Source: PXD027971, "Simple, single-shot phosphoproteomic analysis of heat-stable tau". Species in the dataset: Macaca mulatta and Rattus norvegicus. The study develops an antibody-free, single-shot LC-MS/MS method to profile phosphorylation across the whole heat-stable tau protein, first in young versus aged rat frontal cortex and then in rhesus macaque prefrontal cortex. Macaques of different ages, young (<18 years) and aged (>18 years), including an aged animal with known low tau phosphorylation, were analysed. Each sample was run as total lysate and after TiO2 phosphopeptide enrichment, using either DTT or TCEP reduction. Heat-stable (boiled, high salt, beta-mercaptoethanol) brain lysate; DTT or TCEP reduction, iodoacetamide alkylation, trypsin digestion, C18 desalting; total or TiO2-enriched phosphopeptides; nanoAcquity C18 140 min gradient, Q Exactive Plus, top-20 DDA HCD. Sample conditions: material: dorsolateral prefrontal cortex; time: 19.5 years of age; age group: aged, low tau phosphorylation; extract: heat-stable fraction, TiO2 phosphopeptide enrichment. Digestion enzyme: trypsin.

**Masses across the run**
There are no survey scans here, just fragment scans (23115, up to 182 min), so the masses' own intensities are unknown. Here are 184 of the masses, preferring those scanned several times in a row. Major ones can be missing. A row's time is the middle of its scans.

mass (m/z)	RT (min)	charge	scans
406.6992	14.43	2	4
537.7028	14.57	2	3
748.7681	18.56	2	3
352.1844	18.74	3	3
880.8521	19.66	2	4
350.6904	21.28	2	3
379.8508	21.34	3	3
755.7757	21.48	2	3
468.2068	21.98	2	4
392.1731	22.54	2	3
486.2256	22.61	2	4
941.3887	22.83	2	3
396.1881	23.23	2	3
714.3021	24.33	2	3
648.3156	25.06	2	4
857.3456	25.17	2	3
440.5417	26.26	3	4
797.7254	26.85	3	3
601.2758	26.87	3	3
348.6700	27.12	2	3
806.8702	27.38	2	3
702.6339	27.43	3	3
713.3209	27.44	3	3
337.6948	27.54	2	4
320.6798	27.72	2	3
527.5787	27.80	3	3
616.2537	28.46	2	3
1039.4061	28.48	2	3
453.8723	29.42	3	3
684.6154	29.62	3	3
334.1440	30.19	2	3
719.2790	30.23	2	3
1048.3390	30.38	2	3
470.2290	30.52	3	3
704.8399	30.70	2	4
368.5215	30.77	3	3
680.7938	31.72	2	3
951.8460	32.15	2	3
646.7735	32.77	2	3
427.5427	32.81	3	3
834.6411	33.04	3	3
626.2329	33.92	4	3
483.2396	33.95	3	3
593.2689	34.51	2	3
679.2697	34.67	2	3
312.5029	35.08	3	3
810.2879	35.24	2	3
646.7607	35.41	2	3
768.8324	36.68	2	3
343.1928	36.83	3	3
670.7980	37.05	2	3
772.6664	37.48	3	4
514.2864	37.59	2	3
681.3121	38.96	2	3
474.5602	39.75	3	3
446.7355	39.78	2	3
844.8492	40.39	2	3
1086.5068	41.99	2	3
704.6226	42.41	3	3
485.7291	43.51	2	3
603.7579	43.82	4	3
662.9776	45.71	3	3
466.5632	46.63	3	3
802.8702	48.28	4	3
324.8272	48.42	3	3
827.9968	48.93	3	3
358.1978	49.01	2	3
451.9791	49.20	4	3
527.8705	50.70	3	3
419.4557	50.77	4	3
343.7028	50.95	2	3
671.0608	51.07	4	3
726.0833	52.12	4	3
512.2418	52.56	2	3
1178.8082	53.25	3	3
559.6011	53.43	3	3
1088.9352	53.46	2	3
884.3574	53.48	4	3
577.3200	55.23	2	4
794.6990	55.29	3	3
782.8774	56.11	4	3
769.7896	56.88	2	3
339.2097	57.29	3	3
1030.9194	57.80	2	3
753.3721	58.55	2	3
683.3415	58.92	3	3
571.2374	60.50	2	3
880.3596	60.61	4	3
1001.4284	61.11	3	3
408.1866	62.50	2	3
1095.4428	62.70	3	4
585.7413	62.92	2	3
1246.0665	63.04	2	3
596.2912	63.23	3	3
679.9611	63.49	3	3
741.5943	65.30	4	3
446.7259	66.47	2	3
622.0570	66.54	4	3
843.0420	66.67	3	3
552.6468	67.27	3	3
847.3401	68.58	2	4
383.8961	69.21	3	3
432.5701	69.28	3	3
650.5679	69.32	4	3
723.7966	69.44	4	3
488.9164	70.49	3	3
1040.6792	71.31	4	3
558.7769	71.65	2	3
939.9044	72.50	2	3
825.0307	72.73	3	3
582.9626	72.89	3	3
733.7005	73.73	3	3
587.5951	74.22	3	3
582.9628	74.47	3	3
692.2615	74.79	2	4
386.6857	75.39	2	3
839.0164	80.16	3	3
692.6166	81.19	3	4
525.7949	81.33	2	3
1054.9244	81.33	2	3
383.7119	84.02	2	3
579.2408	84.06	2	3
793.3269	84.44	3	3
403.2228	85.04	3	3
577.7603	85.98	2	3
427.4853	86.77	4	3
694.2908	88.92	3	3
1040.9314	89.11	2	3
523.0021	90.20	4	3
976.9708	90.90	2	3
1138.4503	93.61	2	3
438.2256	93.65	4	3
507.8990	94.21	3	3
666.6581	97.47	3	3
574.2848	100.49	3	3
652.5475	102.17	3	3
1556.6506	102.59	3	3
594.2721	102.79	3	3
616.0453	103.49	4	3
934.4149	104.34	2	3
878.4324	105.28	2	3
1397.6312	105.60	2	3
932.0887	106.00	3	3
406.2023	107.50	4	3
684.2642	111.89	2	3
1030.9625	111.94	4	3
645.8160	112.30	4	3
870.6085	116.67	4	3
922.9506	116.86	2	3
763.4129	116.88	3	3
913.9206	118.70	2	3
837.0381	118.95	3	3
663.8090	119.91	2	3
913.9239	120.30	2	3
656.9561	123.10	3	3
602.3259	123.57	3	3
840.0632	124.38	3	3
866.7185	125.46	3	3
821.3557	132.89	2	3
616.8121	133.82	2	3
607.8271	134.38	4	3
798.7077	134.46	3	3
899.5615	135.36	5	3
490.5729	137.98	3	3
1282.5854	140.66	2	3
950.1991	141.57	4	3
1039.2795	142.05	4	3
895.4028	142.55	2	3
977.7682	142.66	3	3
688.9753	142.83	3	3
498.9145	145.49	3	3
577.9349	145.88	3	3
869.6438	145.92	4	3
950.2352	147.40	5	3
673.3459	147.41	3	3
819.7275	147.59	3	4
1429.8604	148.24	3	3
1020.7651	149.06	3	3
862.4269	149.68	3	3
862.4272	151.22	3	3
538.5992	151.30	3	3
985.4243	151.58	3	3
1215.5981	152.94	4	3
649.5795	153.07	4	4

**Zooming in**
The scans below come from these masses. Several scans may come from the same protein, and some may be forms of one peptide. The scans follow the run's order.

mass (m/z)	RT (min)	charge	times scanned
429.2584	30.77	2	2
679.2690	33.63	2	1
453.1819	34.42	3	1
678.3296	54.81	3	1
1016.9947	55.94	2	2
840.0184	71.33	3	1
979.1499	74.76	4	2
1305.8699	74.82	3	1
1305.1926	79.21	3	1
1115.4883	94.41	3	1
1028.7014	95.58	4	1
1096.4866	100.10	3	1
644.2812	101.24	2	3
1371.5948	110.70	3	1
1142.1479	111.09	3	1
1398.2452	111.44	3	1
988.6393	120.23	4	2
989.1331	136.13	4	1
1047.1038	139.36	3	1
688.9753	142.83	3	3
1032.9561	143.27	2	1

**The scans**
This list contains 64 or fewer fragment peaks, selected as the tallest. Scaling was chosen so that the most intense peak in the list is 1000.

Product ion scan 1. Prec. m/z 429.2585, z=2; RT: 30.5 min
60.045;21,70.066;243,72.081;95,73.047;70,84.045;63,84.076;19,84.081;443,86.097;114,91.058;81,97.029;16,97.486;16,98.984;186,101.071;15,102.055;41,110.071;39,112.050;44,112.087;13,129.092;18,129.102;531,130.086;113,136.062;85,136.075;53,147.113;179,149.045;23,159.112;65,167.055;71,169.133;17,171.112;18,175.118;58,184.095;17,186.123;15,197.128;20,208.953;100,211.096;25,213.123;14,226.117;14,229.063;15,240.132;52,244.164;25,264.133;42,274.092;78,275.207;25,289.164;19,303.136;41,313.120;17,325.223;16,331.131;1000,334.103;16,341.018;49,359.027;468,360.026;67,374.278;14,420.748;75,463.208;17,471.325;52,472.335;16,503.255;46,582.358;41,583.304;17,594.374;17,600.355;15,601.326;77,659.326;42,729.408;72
Possible peptides:
1. KEEPVKK: 0.95
Protein: Microtubule-associated protein 1B (EGK_16567, G7MU92)
Identified fragments: 70.07 immonium P, 72.08 immonium V, 84.05 immonium E-H2O, 84.08 immonium K-NH3, 102.06 immonium E, 129.10 y1-H2O, 130.09 y1-NH3, 147.11 y1, 240.13 b2-H2O, 275.21 y2, 374.28 y3, 420.75 precursor-NH3++, 471.33 y4, 582.36 y5-H2O, 583.30 b5, 729.41 y6

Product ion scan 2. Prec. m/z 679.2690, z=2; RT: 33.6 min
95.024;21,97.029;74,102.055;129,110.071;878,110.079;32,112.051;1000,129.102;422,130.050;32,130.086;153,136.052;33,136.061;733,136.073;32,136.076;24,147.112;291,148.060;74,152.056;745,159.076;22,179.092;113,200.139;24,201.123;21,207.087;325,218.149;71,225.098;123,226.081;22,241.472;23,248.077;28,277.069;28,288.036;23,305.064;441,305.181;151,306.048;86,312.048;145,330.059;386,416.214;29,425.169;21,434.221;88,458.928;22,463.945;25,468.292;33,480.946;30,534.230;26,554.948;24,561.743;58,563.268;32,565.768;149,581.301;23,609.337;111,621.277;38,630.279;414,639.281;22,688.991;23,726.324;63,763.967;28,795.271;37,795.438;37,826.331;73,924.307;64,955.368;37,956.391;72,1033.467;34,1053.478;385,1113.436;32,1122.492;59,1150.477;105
Possible peptides:
1. HS(ph)PTEYEESAK: 0.99
Protein: Microtubule-associated protein 1B (EGK_16567, G7MU92)
Identified fragments: 102.06 immonium E, 110.07 immonium H, 129.10 y1-H2O, 130.09 y1-NH3, 136.08 immonium Y, 147.11 y1, 159.08 internal SA, 200.14 y2-H2O, 201.12 y2-NH3, 207.09 b2-H3PO4, 218.15 y2, 277.07 a2, 305.06 b2, 305.18 y3, 416.21 y4-H2O, 434.22 y4, 534.23 b5-H3PO4, 561.74 y10-H3PO4++, 563.27 y5, 630.28 precursor-H3PO4++, 726.32 y6, 795.27 b6, 826.33 b7-H3PO4, 924.31 b7, 955.37 b8-H3PO4, 1053.48 y9, 1113.44 b10-H3PO4, 1122.49 y10-H3PO4

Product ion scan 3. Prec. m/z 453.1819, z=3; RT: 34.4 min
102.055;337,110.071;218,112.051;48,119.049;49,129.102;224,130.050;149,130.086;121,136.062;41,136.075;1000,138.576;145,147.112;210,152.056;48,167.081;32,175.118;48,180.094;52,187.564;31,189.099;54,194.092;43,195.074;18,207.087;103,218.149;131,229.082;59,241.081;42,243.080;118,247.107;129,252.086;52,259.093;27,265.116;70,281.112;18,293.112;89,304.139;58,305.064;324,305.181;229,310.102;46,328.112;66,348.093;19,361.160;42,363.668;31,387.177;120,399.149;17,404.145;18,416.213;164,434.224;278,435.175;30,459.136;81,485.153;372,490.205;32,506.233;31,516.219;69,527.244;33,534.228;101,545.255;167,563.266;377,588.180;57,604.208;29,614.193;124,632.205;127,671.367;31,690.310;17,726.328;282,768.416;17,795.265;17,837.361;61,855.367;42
Same neutral mass as scan 2, at another charge. Shared peaks include scan 2's b2, b6, y1, y2, y3, y4, y5 and y6.
Possible peptides:
1. HS(ph)PTEYEESAK: 0.99
Protein: Microtubule-associated protein 1B (EGK_16567, G7MU92)
Identified fragments: 102.06 immonium E, 110.07 immonium H, 129.10 y1-H2O, 130.09 y1-NH3, 136.08 immonium Y, 147.11 y1, 207.09 b2-H3PO4, 218.15 y2, 241.08 internal EE-H2O, 243.08 b4-H2O++, 252.09 b4++, 259.09 internal EE, 265.12 internal EY-CO, 293.11 internal EY, 304.14 b3-H3PO4, 305.06 b2, 305.18 y3, 363.67 y6++, 416.21 y4-H2O, 434.22 y4, 485.15 b4-H2O, 527.24 y9++, 534.23 b5-H3PO4, 545.26 y5-H2O, 563.27 y5, 604.21 a5, 614.19 b5-H2O, 632.21 b5, 726.33 y6, 795.27 b6, 837.36 y7-H2O, 855.37 y7

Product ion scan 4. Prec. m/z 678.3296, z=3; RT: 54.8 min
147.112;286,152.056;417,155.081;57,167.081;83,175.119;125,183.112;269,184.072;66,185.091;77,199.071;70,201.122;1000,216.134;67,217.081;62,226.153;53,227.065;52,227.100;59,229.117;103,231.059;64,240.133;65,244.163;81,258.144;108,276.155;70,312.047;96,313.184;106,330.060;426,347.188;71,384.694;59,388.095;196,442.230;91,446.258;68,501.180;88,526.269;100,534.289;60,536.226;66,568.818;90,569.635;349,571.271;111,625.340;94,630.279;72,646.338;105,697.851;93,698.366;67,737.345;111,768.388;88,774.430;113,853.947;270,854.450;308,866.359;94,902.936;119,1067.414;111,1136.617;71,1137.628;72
Possible peptides:
1. EVPSKEEPS(ph)PVKAEVAEK: 0.90
Protein: Microtubule-associated protein 1B (EGK_16567, G7MU92)
Identified fragments: 147.11 y1, 201.12 a2, 229.12 b2, 258.14 y2-H2O, 276.16 y2, 313.18 internal PSK, 347.19 y3, 442.23 internal PSKE, 446.26 y4, 568.82 y11-H3PO4++, 571.27 internal PSKEE, 630.28 b11++, 646.34 y6, 697.85 y13-H3PO4++, 774.43 y7, 853.95 y16-H3PO4++, 854.45 y16-H3PO4++ isotope, 902.94 y16++, 1136.62 y11-H3PO4, 1137.63 y11-H3PO4 isotope

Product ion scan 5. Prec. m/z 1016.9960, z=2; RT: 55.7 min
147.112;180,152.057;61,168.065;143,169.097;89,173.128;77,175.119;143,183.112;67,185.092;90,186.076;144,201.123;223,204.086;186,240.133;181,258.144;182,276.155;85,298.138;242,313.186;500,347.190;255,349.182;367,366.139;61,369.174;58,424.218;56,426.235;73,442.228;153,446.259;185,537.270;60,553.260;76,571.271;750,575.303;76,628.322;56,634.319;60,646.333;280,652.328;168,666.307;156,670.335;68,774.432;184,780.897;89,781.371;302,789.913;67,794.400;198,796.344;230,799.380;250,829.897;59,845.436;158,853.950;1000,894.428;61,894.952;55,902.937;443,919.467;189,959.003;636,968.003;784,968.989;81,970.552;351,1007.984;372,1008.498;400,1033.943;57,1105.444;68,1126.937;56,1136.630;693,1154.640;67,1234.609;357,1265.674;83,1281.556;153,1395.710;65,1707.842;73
The same neutral mass as scan 4, in a different charge state. The peaks in common include that scan's y1, y2, y3, y4, y6, y7 and y16++.
Possible peptides:
1. EVPSKEEPS(ph)PVKAEVAEK: 0.99
Protein: Microtubule-associated protein 1B (EGK_16567, G7MU92)
Identified fragments: 147.11 y1, 185.09 internal PS, 201.12 a2, 258.14 y2-H2O, 276.16 y2, 313.19 internal PSK, 347.19 y3, 442.23 internal PSKE, 446.26 y4, 571.27 internal PSKEE, 575.30 y5, 628.32 y6-H2O, 646.33 y6, 652.33 b6-H2O, 670.34 b6, 774.43 y7, 781.37 b7-H2O, 799.38 b7, 853.95 y16-H3PO4++, 894.43 y16-NH3++, 894.95 b17-H3PO4++, 902.94 y16++, 968.00 precursor-H3PO4++, 970.55 y9, 1007.98 precursor-H2O++, 1136.63 y11-H3PO4, 1234.61 y11, 1265.67 y12-H3PO4

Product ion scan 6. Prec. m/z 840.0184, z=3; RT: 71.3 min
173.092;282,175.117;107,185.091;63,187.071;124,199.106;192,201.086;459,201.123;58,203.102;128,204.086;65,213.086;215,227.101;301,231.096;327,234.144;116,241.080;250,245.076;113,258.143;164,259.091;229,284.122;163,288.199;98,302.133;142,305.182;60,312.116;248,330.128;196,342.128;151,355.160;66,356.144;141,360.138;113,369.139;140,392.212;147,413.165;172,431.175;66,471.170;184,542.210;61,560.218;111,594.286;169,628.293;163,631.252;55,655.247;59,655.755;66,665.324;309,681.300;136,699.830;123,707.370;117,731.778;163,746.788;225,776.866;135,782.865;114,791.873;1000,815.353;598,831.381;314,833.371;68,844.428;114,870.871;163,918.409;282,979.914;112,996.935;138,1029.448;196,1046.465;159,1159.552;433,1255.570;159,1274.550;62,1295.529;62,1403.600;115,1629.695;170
Possible peptides:
1. AETEEAEEPEEDGEEHICVSASK: 0.99
Protein: Microtubule-associated protein 1B (EGK_16567, G7MU92)
Identified fragments: 173.09 a2, 201.09 b2, 234.14 y2, 258.14 internal VSA, 284.12 b3-H2O, 302.13 b3, 305.18 y3, 312.12 internal EEA-H2O, 330.13 internal EEA, 342.13 internal ETE-H2O, 356.14 internal EEP, 360.14 internal ETE, 392.21 y4, 413.17 b4-H2O, 431.18 b4, 471.17 internal PEED, 542.21 b5-H2O, 560.22 b5, 594.29 y6, 631.25 b6, 707.37 y7, 815.35 y15++, 844.43 y8, 870.87 y16-H2O++, 979.91 y18++, 1274.55 y12, 1403.60 y13, 1629.70 y15

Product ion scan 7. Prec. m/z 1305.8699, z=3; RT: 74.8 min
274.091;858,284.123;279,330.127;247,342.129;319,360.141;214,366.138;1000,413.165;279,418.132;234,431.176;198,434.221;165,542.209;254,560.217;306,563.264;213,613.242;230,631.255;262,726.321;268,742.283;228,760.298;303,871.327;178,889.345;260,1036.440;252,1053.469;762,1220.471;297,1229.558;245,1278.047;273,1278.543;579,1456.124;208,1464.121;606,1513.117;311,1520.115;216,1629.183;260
Possible peptides:
1. AETEEAEEPEEDGEEHIC(cam)VSASKHS(ph)PTEYEESAK isolated at M+2: 0.70
2. AETEEAEEPEEDGEEHIC(cam)VSAS(ph)KHSPTEYEESAK isolated at M+2: 0.10
3. AETEEAEEPEEDGEEHIC(cam)VS(ph)ASKHSPTEYEESAK isolated at M+2: 0.10
Protein: Microtubule-associated protein 1B (EGK_16567, G7MU92)
Identified fragments (top candidate): 284.12 b3-H2O, 330.13 internal EEA, 342.13 internal ETE-H2O, 360.14 internal ETE, 413.17 b4-H2O, 431.18 b4, 434.22 y4, 542.21 b5-H2O, 560.22 b5, 563.26 y5, 613.24 b6-H2O, 631.26 b6, 726.32 y6, 742.28 b7-H2O, 760.30 b7, 871.33 b8-H2O, 889.35 b8, 1036.44 y9-NH3, 1053.47 y9, 1220.47 y10, 1278.05 y22++, 1278.54 y22++ isotope, 1464.12 y26-H3PO4++, 1513.12 y26++

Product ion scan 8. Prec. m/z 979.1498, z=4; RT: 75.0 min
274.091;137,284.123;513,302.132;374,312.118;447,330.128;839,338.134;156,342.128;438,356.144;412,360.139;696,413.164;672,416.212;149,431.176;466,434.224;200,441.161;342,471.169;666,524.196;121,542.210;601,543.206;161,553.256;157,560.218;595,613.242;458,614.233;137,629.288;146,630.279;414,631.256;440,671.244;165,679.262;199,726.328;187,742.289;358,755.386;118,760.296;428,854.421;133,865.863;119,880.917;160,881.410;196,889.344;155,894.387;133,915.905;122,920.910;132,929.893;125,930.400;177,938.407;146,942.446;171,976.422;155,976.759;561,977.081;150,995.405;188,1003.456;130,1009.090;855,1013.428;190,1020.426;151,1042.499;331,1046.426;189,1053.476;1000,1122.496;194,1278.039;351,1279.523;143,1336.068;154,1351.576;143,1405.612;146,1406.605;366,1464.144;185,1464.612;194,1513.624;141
Against scan 2, the neutral mass is about 2556.05 Da heavier. Shared peaks include that scan's y4, y6 and y9.
Possible peptides:
1. AETEEAEEPEEDGEEHIC(cam)VSASKHS(ph)PTEYEESAK: 0.90
Protein: Microtubule-associated protein 1B (EGK_16567, G7MU92)
Identified fragments: 284.12 b3-H2O, 302.13 b3, 312.12 internal EEA-H2O, 330.13 internal EEA, 338.13 internal EEP-H2O, 342.13 internal ETE-H2O, 356.14 internal EEP, 360.14 internal ETE, 413.16 b4-H2O, 416.21 y4-H2O, 431.18 b4, 434.22 y4, 471.17 internal PEED, 542.21 b5-H2O, 560.22 b5, 613.24 b6-H2O, 630.28 y11-H3PO4++, 631.26 b6, 679.26 y11++, 726.33 y6, 742.29 b7-H2O, 760.30 b7, 865.86 y15++, 889.34 b8, 938.41 y8-H2O, 995.41 y17++, 1009.09 y26+++, 1020.43 b27+++, 1053.48 y9, 1122.50 y10-H3PO4, 1278.04 y22++, 1464.14 y26-H3PO4++, 1464.61 y25++

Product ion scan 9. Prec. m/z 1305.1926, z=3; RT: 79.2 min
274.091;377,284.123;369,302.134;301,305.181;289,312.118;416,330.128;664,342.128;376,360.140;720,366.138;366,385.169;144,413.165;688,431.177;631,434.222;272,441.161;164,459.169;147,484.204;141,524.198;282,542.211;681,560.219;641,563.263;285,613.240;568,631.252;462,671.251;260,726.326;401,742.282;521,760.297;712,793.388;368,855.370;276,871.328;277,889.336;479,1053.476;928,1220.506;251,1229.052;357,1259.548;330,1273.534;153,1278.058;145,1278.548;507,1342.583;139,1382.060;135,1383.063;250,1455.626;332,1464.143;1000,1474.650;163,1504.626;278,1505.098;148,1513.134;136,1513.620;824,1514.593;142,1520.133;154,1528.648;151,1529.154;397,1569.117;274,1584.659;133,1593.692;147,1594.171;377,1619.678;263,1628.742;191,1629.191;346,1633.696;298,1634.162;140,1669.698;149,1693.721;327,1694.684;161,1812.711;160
The same neutral mass as scan 8, at another charge, but 4 min later. Recurring here: scan 8's b5, b6, b7, b8, y4, y6, y9 and y22++.
Possible peptides:
1. AETEEAEEPEEDGEEHIC(cam)VSASKHS(ph)PTEYEESAK: 0.85
Protein: Microtubule-associated protein 1B (EGK_16567, G7MU92)
Identified fragments: 284.12 b3-H2O, 302.13 b3, 305.18 y3, 312.12 internal EEA-H2O, 330.13 internal EEA, 342.13 internal ETE-H2O, 360.14 internal ETE, 413.17 b4-H2O, 431.18 b4, 434.22 y4, 459.17 internal EEAE, 542.21 b5-H2O, 560.22 b5, 563.26 y5, 613.24 b6-H2O, 631.25 b6, 726.33 y6, 742.28 b7-H2O, 760.30 b7, 855.37 y7, 871.33 b8-H2O, 889.34 b8, 1053.48 y9, 1229.05 y22-H3PO4++, 1259.55 y11-H3PO4, 1278.06 y22++, 1382.06 b25-H3PO4++, 1464.14 y26-H3PO4++, 1504.63 y26-NH3++, 1513.13 y26++, 1528.65 y27-H3PO4++, 1529.15 y27-H3PO4++ isotope, 1569.12 y27-NH3++

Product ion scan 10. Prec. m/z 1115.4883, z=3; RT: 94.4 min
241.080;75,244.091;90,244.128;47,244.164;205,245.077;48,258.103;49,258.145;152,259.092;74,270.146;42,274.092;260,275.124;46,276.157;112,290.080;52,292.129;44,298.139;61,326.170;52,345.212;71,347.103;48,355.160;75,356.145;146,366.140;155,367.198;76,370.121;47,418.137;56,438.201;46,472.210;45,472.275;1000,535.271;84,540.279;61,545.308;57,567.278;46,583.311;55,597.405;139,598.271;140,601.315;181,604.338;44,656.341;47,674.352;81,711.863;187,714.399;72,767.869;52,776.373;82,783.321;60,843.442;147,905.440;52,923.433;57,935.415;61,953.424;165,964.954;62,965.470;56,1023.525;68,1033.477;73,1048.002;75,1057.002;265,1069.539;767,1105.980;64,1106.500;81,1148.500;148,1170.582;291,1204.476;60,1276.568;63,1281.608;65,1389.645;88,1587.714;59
Possible peptides:
1. GPAESPDEGITTTEGEGEC(cam)EQTPEELEPVEK: 0.90
Protein: Microtubule-associated protein 1B (EGK_16567, G7MU92)
Identified fragments: 241.08 internal EE-H2O, 244.09 internal GEG, 245.08 internal DE, 258.15 y2-H2O, 259.09 internal EE, 276.16 y2, 290.08 internal EC(cam), 298.14 internal PAE, 326.17 internal EPV, 347.10 internal GEC(cam), 355.16 b4, 356.15 internal PEE, 418.14 internal C(cam)EQ, 472.28 y4, 535.27 y9++, 583.31 y5-H2O, 598.27 internal PEELE, 601.32 y5, 714.40 y6, 783.32 b8, 843.44 y7, 935.42 b10-H2O, 953.42 b10, 1069.54 y9, 1170.58 y10, 1281.61 y11-NH3, 1587.71 y13

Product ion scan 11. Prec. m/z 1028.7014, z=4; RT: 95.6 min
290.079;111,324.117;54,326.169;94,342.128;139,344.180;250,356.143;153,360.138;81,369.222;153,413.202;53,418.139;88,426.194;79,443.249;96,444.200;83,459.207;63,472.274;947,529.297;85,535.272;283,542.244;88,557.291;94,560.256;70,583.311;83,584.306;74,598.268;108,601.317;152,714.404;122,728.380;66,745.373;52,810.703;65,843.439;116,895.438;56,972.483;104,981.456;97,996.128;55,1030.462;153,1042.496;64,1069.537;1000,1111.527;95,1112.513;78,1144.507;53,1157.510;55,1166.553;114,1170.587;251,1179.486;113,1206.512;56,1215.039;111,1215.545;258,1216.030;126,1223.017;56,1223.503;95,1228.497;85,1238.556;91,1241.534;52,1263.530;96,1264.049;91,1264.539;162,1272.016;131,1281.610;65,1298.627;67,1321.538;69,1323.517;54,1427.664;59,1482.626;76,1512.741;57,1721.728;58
Against scan 10, this peptide measures about 767.33 Da heavier. Shared peaks include that scan's y4, y5, y6, y7, y9, y9++ and y10.
Possible peptides:
1. ETEVTKGPAES(ph)PDEGITTTEGEGEC(cam)EQTPEELEPVEK: 0.65
2. ETEVTKGPAESPDEGIT(ph)TTEGEGEC(cam)EQTPEELEPVEK: 0.10
3. ETEVTKGPAESPDEGITT(ph)TEGEGEC(cam)EQTPEELEPVEK: 0.05
4. ETEVTKGPAESPDEGITTT(ph)EGEGEC(cam)EQTPEELEPVEK: 0.05
Protein: Microtubule-associated protein 1B (EGK_16567, G7MU92)
Identified fragments (top candidate): 290.08 internal EC(cam), 326.17 internal EPV, 342.13 b3-H2O, 356.14 internal PEE, 360.14 b3, 413.20 b8-NH3++, 418.14 internal C(cam)EQ, 459.21 b4, 472.27 y4, 535.27 y9++, 542.24 b5-H2O, 560.26 b5, 583.31 y5-H2O, 598.27 internal PEELE, 601.32 y5, 714.40 y6, 745.37 b7, 843.44 y7, 895.44 b9-H2O, 972.48 y8, 1042.50 b10, 1069.54 y9, 1111.53 b11-H3PO4, 1170.59 y10, 1281.61 y11-NH3, 1298.63 y11, 1427.66 y12

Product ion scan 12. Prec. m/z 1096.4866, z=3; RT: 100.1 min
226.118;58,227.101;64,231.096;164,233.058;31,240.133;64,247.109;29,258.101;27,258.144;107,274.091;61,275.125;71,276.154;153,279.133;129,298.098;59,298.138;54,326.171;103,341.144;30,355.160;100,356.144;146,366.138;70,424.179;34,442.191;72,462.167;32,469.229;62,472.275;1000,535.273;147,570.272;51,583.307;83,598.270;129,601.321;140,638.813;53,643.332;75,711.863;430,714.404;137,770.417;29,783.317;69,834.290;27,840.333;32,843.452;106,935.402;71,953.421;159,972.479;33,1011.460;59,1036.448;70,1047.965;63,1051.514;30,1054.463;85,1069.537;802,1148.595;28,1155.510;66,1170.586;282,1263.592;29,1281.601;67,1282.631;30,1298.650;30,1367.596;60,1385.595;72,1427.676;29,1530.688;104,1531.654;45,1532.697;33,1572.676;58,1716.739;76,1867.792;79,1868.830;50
Compared with scan 10, the neutral mass is about 57.01 Da lighter. Recurring here: that scan's y2, y4, y5, y6, y7, y9, y9++ and y10.
Possible peptides:
1. PAESPDEGITTTEGEGEC(cam)EQTPEELEPVEK: 0.90
Protein: Microtubule-associated protein 1B (EGK_16567, G7MU92)
Identified fragments: 227.10 internal PE, 231.10 internal TE, 258.14 y2-H2O, 276.15 y2, 298.14 b3, 326.17 internal EPV, 356.14 internal PEE, 469.23 internal PEEL, 472.28 y4, 535.27 y9++, 583.31 y5-H2O, 598.27 internal PEELE, 601.32 y5, 714.40 y6, 783.32 b8, 843.45 y7, 972.48 y8, 1036.45 y18-NH3++, 1051.51 y9-H2O, 1069.54 y9, 1170.59 y10, 1281.60 y11-NH3, 1298.65 y11, 1367.60 b14-H2O, 1385.60 b14, 1427.68 y12, 1716.74 y14

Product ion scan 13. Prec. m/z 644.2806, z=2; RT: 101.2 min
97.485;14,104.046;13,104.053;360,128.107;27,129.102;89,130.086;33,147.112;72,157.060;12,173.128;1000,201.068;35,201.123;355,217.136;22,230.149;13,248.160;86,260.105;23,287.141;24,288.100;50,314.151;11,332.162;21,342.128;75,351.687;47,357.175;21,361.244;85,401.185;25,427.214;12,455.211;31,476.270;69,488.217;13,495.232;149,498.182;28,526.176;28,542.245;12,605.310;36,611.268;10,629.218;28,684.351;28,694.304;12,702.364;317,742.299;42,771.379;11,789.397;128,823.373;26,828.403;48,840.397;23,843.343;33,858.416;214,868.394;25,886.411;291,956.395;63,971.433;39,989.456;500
Possible peptides:
1. SLMS(ph)SPEDLTK: 0.99
Protein: Microtubule-associated protein 1B (EGK_16567, G7MU92)
Identified fragments: 104.05 immonium M, 129.10 y1-H2O, 130.09 y1-NH3, 147.11 y1, 173.13 a2, 201.12 b2, 230.15 y2-H2O, 248.16 y2, 314.15 b3-H2O, 332.16 b3, 342.13 internal PED, 351.69 y6++, 361.24 y3, 401.19 b4-H3PO4, 455.21 internal PEDL, 476.27 y4, 488.22 b5-H3PO4, 495.23 y9-H3PO4++, 605.31 y5, 684.35 y6-H2O, 702.36 y6, 771.38 y7-H2O, 789.40 y7, 858.42 y8-H3PO4, 956.40 y8, 989.46 y9-H3PO4

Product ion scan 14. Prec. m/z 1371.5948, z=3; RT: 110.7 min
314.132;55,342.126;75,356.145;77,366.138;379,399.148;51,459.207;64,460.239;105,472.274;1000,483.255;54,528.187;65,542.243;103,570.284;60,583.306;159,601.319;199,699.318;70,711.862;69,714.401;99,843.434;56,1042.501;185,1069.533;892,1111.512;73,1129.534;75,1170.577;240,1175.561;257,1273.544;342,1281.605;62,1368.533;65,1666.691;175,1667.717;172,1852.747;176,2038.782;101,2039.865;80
Possible peptides:
1. ETEVTKGPAESPDEGITTT(ph)EGEGEC(cam)EQTPEELEPVEK isolated at M+1: 0.20
2. ETEVTKGPAESPDEGIT(ph)TTEGEGEC(cam)EQTPEELEPVEK isolated at M+1: 0.20
3. ETEVTKGPAESPDEGITT(ph)TEGEGEC(cam)EQTPEELEPVEK isolated at M+1: 0.20
4. ETEVTKGPAES(ph)PDEGITTTEGEGEC(cam)EQTPEELEPVEK isolated at M+1: 0.20
Protein: Microtubule-associated protein 1B (EGK_16567, G7MU92)
Identified fragments (top candidate): 314.13 internal ESP, 342.13 b3-H2O, 356.15 internal PEE, 399.15 internal PDEG, 459.21 b4, 472.27 y4, 542.24 b5-H2O, 583.31 y5-H2O, 601.32 y5, 714.40 y6, 843.43 y7, 1042.50 b10, 1069.53 y9, 1111.51 b11-H2O, 1129.53 b11, 1170.58 y10, 1281.61 y11-NH3

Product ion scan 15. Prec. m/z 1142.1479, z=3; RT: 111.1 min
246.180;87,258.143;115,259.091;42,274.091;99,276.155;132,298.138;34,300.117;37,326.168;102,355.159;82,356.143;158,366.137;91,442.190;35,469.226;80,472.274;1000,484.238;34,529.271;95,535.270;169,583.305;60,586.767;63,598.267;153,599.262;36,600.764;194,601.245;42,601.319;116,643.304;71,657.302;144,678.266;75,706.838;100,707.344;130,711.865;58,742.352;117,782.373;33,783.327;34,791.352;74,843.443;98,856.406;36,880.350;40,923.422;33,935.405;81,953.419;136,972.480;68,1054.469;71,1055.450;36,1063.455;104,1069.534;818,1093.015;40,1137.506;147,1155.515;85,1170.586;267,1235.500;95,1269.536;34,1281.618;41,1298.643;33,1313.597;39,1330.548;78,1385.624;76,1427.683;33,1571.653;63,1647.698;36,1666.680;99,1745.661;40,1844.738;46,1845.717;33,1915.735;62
Against scan 10, this peptide measures about 79.98 Da heavier. Shared peaks include scan 10's b10, y2, y4, y5, y7, y9, y9++ and y10.
Possible peptides:
1. GPAESPDEGITTT(ph)EGEGEC(cam)EQTPEELEPVEK: 0.85
2. GPAESPDEGITT(ph)TEGEGEC(cam)EQTPEELEPVEK: 0.10
Protein: Microtubule-associated protein 1B (EGK_16567, G7MU92)
Identified fragments (top candidate): 258.14 y2-H2O, 259.09 internal EE, 276.16 y2, 298.14 internal PAE, 300.12 internal SPD, 326.17 internal EPV, 355.16 b4, 356.14 internal PEE, 442.19 b5, 469.23 internal PEEL, 472.27 y4, 535.27 y9++, 583.31 y5-H2O, 598.27 internal PEELE, 601.32 y5, 843.44 y7, 935.41 b10-H2O, 953.42 b10, 972.48 y8, 1054.47 b11, 1069.53 y9, 1137.51 b12-H2O, 1155.52 b12, 1170.59 y10, 1281.62 y11-NH3, 1298.64 y11, 1427.68 y12

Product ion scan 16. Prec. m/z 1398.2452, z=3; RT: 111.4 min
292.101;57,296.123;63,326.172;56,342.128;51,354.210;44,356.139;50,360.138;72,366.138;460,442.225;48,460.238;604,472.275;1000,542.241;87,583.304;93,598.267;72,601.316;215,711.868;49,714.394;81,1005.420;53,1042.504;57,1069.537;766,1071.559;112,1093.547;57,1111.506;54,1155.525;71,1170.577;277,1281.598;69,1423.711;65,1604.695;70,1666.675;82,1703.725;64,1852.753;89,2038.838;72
Possible peptides:
1. ETEVTKGPAES(ph)PDEGIT(ph)TTEGEGEC(cam)EQTPEELEPVEK isolated at M+1: 0.15
2. ETEVTKGPAES(ph)PDEGITTT(ph)EGEGEC(cam)EQTPEELEPVEK isolated at M+1: 0.15
3. ETEVTKGPAES(ph)PDEGITT(ph)TEGEGEC(cam)EQTPEELEPVEK isolated at M+1: 0.15
Protein: Microtubule-associated protein 1B (EGK_16567, G7MU92), if the peptide is right
Identified fragments (top candidate): 326.17 internal EPV, 342.13 b3-H2O, 354.21 internal KGPA, 360.14 b3, 472.28 y4, 542.24 b5-H2O, 583.30 y5-H2O, 598.27 internal PEELE, 601.32 y5, 714.39 y6, 1042.50 b10, 1069.54 y9, 1170.58 y10

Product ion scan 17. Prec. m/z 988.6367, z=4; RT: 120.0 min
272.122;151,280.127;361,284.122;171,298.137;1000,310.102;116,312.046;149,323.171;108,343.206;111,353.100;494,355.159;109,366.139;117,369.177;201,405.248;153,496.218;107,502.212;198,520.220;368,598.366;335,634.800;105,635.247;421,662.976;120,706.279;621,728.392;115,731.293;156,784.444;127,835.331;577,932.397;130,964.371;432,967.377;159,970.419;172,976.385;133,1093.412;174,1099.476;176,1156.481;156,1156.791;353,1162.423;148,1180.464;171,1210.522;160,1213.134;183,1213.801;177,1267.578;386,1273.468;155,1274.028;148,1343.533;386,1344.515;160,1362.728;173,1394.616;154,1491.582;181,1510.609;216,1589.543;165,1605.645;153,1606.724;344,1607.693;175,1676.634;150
Possible peptides:
1. ESVASGDDRAEEDMDEAIEKGEAEQS(ph)EEEADEEDK: 0.60
2. ES(ph)VASGDDRAEEDMDEAIEKGEAEQSEEEADEEDK: 0.20
3. ESVAS(ph)GDDRAEEDMDEAIEKGEAEQSEEEADEEDK: 0.05
Protein: Microtubule-associated protein 1B (EGK_16567, G7MU92)
Identified fragments (top candidate): 298.14 b3-H2O, 369.18 b4-H2O, 502.21 y4-H2O, 520.22 y4, 635.25 y5, 706.28 y6, 835.33 y7, 964.37 y8, 967.38 y17-H3PO4++, 970.42 b10-H2O, 1093.41 y9, 1099.48 b11-H2O, 1162.42 y10-H3PO4, 1274.03 b24-NH3++, 1343.53 b13-H2O, 1344.52 b13-NH3, 1676.63 y15-H3PO4

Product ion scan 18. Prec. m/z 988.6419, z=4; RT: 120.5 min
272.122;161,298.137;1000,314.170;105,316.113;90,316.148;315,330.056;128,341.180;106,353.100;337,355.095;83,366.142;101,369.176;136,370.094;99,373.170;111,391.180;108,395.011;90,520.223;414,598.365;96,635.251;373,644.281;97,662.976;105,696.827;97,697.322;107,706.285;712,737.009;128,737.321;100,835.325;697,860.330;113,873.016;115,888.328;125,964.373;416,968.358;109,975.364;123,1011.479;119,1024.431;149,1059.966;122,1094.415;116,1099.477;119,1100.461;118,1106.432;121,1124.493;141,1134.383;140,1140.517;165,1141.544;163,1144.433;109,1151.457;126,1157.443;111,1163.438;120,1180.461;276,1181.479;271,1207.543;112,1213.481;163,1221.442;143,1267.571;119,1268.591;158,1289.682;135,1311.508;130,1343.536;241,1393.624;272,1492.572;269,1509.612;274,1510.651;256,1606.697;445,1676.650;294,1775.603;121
Possible peptides:
1. ESVASGDDRAEEDMDEAIEKGEAEQS(ph)EEEADEEDK: 0.75
2. ESVAS(ph)GDDRAEEDMDEAIEKGEAEQSEEEADEEDK: 0.10
3. ES(ph)VASGDDRAEEDMDEAIEKGEAEQSEEEADEEDK: 0.05
Protein: Microtubule-associated protein 1B (EGK_16567, G7MU92)
Identified fragments (top candidate): 298.14 b3-H2O, 314.17 internal EAI, 316.11 internal DEA, 316.15 b3, 369.18 b4-H2O, 373.17 y3-H2O, 391.18 y3, 520.22 y4, 635.25 y5, 706.29 y6, 835.33 y7, 964.37 y8, 1106.43 b30+++, 1181.48 y21-H3PO4++, 1343.54 b13-H2O, 1492.57 b14, 1676.65 y15-H3PO4

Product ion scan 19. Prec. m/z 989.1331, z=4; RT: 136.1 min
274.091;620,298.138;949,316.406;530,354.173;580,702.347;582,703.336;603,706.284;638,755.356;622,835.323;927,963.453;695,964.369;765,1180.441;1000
Possible peptides:
1. ES(ph)VASGDDRAEEDMDEAIEKGEAEQSEEEADEEDK isolated at M+2: 0.35
2. ESVAS(ph)GDDRAEEDMDEAIEKGEAEQSEEEADEEDK isolated at M+2: 0.15
Protein: Microtubule-associated protein 1B (EGK_16567, G7MU92), if the peptide is right
Identified fragments (top candidate): 298.14 b3-H3PO4, 706.28 y6, 835.32 y7, 964.37 y8, 1180.44 y10

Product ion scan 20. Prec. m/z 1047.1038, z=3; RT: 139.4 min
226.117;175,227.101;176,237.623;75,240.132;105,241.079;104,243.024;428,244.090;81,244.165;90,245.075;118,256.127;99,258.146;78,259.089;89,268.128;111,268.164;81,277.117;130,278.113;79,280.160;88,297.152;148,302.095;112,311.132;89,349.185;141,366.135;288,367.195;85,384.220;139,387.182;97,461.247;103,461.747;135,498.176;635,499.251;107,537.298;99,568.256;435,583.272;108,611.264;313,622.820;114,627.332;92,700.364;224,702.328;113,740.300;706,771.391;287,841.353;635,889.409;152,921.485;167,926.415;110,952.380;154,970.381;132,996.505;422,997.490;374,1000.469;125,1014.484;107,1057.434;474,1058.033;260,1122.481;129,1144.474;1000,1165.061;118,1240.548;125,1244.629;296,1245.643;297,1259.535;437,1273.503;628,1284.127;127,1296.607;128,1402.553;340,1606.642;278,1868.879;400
Possible peptides:
1. QGVDDIEKFEDEGAGFEESSETGDYEEK: 0.90
Protein: Microtubule-associated protein 1B (EGK_16567, G7MU92)
Identified fragments: 241.08 internal EE-H2O, 245.08 internal ED, 258.15 y2-H2O, 259.09 internal EE, 268.13 b3-NH3, 277.12 internal FE, 302.10 internal DEG, 387.18 y3-H2O, 498.18 b5-NH3, 568.26 y4, 611.26 b6-NH3, 740.30 y6, 841.35 y7, 952.38 y8-H2O, 970.38 y8, 1014.48 b9-H2O, 1057.43 y9, 1144.47 y10, 1259.54 b11-NH3, 1273.50 y11, 1402.55 y12, 1606.64 y14

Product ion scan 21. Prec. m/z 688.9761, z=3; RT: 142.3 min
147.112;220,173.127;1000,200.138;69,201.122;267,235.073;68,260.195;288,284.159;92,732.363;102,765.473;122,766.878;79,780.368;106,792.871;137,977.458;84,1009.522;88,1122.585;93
Possible peptides:
1. SLM(ox)SS(ph)PEDLTKDFEELK: 0.90
2. SLM(ox)S(ph)SPEDLTKDFEELK: 0.05
Protein: Microtubule-associated protein 1B (EGK_16567, G7MU92)
Identified fragments (top candidate): 147.11 y1, 173.13 a2, 201.12 b2, 235.07 internal M(ox)S, 260.20 y2, 284.16 b3-CH4SO, 732.36 y12++, 766.88 y13-H3PO4++, 780.37 y6, 1009.52 y8, 1122.59 y9

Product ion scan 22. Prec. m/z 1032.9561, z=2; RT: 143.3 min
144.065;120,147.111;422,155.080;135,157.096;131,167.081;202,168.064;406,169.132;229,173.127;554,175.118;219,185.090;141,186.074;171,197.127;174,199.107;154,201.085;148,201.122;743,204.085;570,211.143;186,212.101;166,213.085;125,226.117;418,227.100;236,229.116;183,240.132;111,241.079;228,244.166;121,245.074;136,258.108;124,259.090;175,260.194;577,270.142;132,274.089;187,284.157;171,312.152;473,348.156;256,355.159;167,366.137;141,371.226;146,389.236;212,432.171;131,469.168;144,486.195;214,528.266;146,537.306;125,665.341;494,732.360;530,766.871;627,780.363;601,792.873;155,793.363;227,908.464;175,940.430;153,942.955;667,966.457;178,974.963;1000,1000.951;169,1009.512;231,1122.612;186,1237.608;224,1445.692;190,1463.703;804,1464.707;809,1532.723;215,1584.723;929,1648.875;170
Same neutral mass as scan 21, in a different charge state. The peaks in common include that scan's b2, y1, y2, y6, y8 and y12++.
Possible peptides:
1. SLM(ox)SS(ph)PEDLTKDFEELK: 0.98
Protein: Microtubule-associated protein 1B (EGK_16567, G7MU92)
Identified fragments: 147.11 y1, 173.13 a2, 201.12 b2, 260.19 y2, 284.16 b3-CH4SO, 348.16 b3, 371.23 y3-H2O, 389.24 y3, 665.34 y5, 732.36 y12++, 766.87 y13-H3PO4++, 780.36 y6, 908.46 y7, 1000.95 precursor-CH4SO++, 1009.51 y8, 1237.61 y10, 1445.69 y12-H2O, 1463.70 y12, 1464.71 y12 isotope, 1532.72 y13-H3PO4

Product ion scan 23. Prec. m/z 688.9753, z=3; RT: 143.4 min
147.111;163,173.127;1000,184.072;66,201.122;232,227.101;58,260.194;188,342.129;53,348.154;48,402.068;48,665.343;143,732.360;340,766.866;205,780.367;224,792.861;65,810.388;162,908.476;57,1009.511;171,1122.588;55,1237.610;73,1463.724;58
Same precursor as scan 21. Shared peaks include scan 21's b2, y1, y2, y6, y8, y9 and y12++.
Possible peptides:
1. SLM(ox)SS(ph)PEDLTKDFEELK: 0.95
Protein: Microtubule-associated protein 1B (EGK_16567, G7MU92)
Identified fragments: 147.11 y1, 173.13 a2, 201.12 b2, 227.10 internal PE, 260.19 y2, 342.13 internal PED, 348.15 b3, 402.07 internal M(ox)SS(ph), 665.34 y5, 732.36 y12++, 766.87 y13-H3PO4++, 780.37 y6, 810.39 y14-H3PO4++, 908.48 y7, 1009.51 y8, 1122.59 y9, 1237.61 y10, 1463.72 y12

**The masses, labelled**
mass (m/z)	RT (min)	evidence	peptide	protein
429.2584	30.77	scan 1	KEEPVKK	Microtubule-associated protein 1B (G7MU92)
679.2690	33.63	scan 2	HS(ph)PTEYEESAK	Microtubule-associated protein 1B (G7MU92)
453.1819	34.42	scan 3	HS(ph)PTEYEESAK	Microtubule-associated protein 1B (G7MU92)
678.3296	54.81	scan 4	EVPSKEEPS(ph)PVKAEVAEK	Microtubule-associated protein 1B (G7MU92)
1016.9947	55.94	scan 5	EVPSKEEPS(ph)PVKAEVAEK	Microtubule-associated protein 1B (G7MU92)
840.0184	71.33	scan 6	AETEEAEEPEEDGEEHICVSASK	Microtubule-associated protein 1B (G7MU92)
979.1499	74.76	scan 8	AETEEAEEPEEDGEEHIC(cam)VSASKHS(ph)PTEYEESAK	Microtubule-associated protein 1B (G7MU92)
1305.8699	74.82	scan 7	AETEEAEEPEEDGEEHIC(cam)VSASKHS(ph)PTEYEESAK isolated at M+2 (site uncertain)	Microtubule-associated protein 1B (G7MU92)
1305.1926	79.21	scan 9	AETEEAEEPEEDGEEHIC(cam)VSASKHS(ph)PTEYEESAK	Microtubule-associated protein 1B (G7MU92)
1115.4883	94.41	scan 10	GPAESPDEGITTTEGEGEC(cam)EQTPEELEPVEK	Microtubule-associated protein 1B (G7MU92)
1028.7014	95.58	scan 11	ETEVTKGPAES(ph)PDEGITTTEGEGEC(cam)EQTPEELEPVEK (site uncertain)	Microtubule-associated protein 1B (G7MU92)
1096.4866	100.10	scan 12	PAESPDEGITTTEGEGEC(cam)EQTPEELEPVEK	Microtubule-associated protein 1B (G7MU92)
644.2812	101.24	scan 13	SLMS(ph)SPEDLTK	Microtubule-associated protein 1B (G7MU92)
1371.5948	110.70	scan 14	ETEVTKGPAESPDEGITTT(ph)EGEGEC(cam)EQTPEELEPVEK isolated at M+1 (site uncertain)	Microtubule-associated protein 1B (G7MU92)
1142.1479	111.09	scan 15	GPAESPDEGITTT(ph)EGEGEC(cam)EQTPEELEPVEK (site uncertain)	Microtubule-associated protein 1B (G7MU92)
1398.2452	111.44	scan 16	ETEVTKGPAES(ph)PDEGIT(ph)TTEGEGEC(cam)EQTPEELEPVEK isolated at M+1 (only a guess)	Microtubule-associated protein 1B (G7MU92), if the peptide is right
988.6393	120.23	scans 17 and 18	ESVASGDDRAEEDMDEAIEKGEAEQS(ph)EEEADEEDK (site uncertain)	Microtubule-associated protein 1B (G7MU92)
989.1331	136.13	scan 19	ES(ph)VASGDDRAEEDMDEAIEKGEAEQSEEEADEEDK isolated at M+2 (only a guess)	Microtubule-associated protein 1B (G7MU92), if the peptide is right
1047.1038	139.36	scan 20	QGVDDIEKFEDEGAGFEESSETGDYEEK	Microtubule-associated protein 1B (G7MU92)
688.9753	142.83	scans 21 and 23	SLM(ox)SS(ph)PEDLTKDFEELK	Microtubule-associated protein 1B (G7MU92)
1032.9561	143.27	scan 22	SLM(ox)SS(ph)PEDLTKDFEELK	Microtubule-associated protein 1B (G7MU92)

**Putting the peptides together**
- Scans 1, 2, 3, 4, 5, 6, 7, 8, 9, 10, 11, 12, 13, 14, 15, 17, 18, 20, 21, 22 and 23: 12 peptides of Microtubule-associated protein 1B (EGK_16567, G7MU92). These scans cover residues 606-623, 762-768, 828-844, 881-979 and 991-1025 of its 2468 residues. Scans 16 and 19 may belong here too.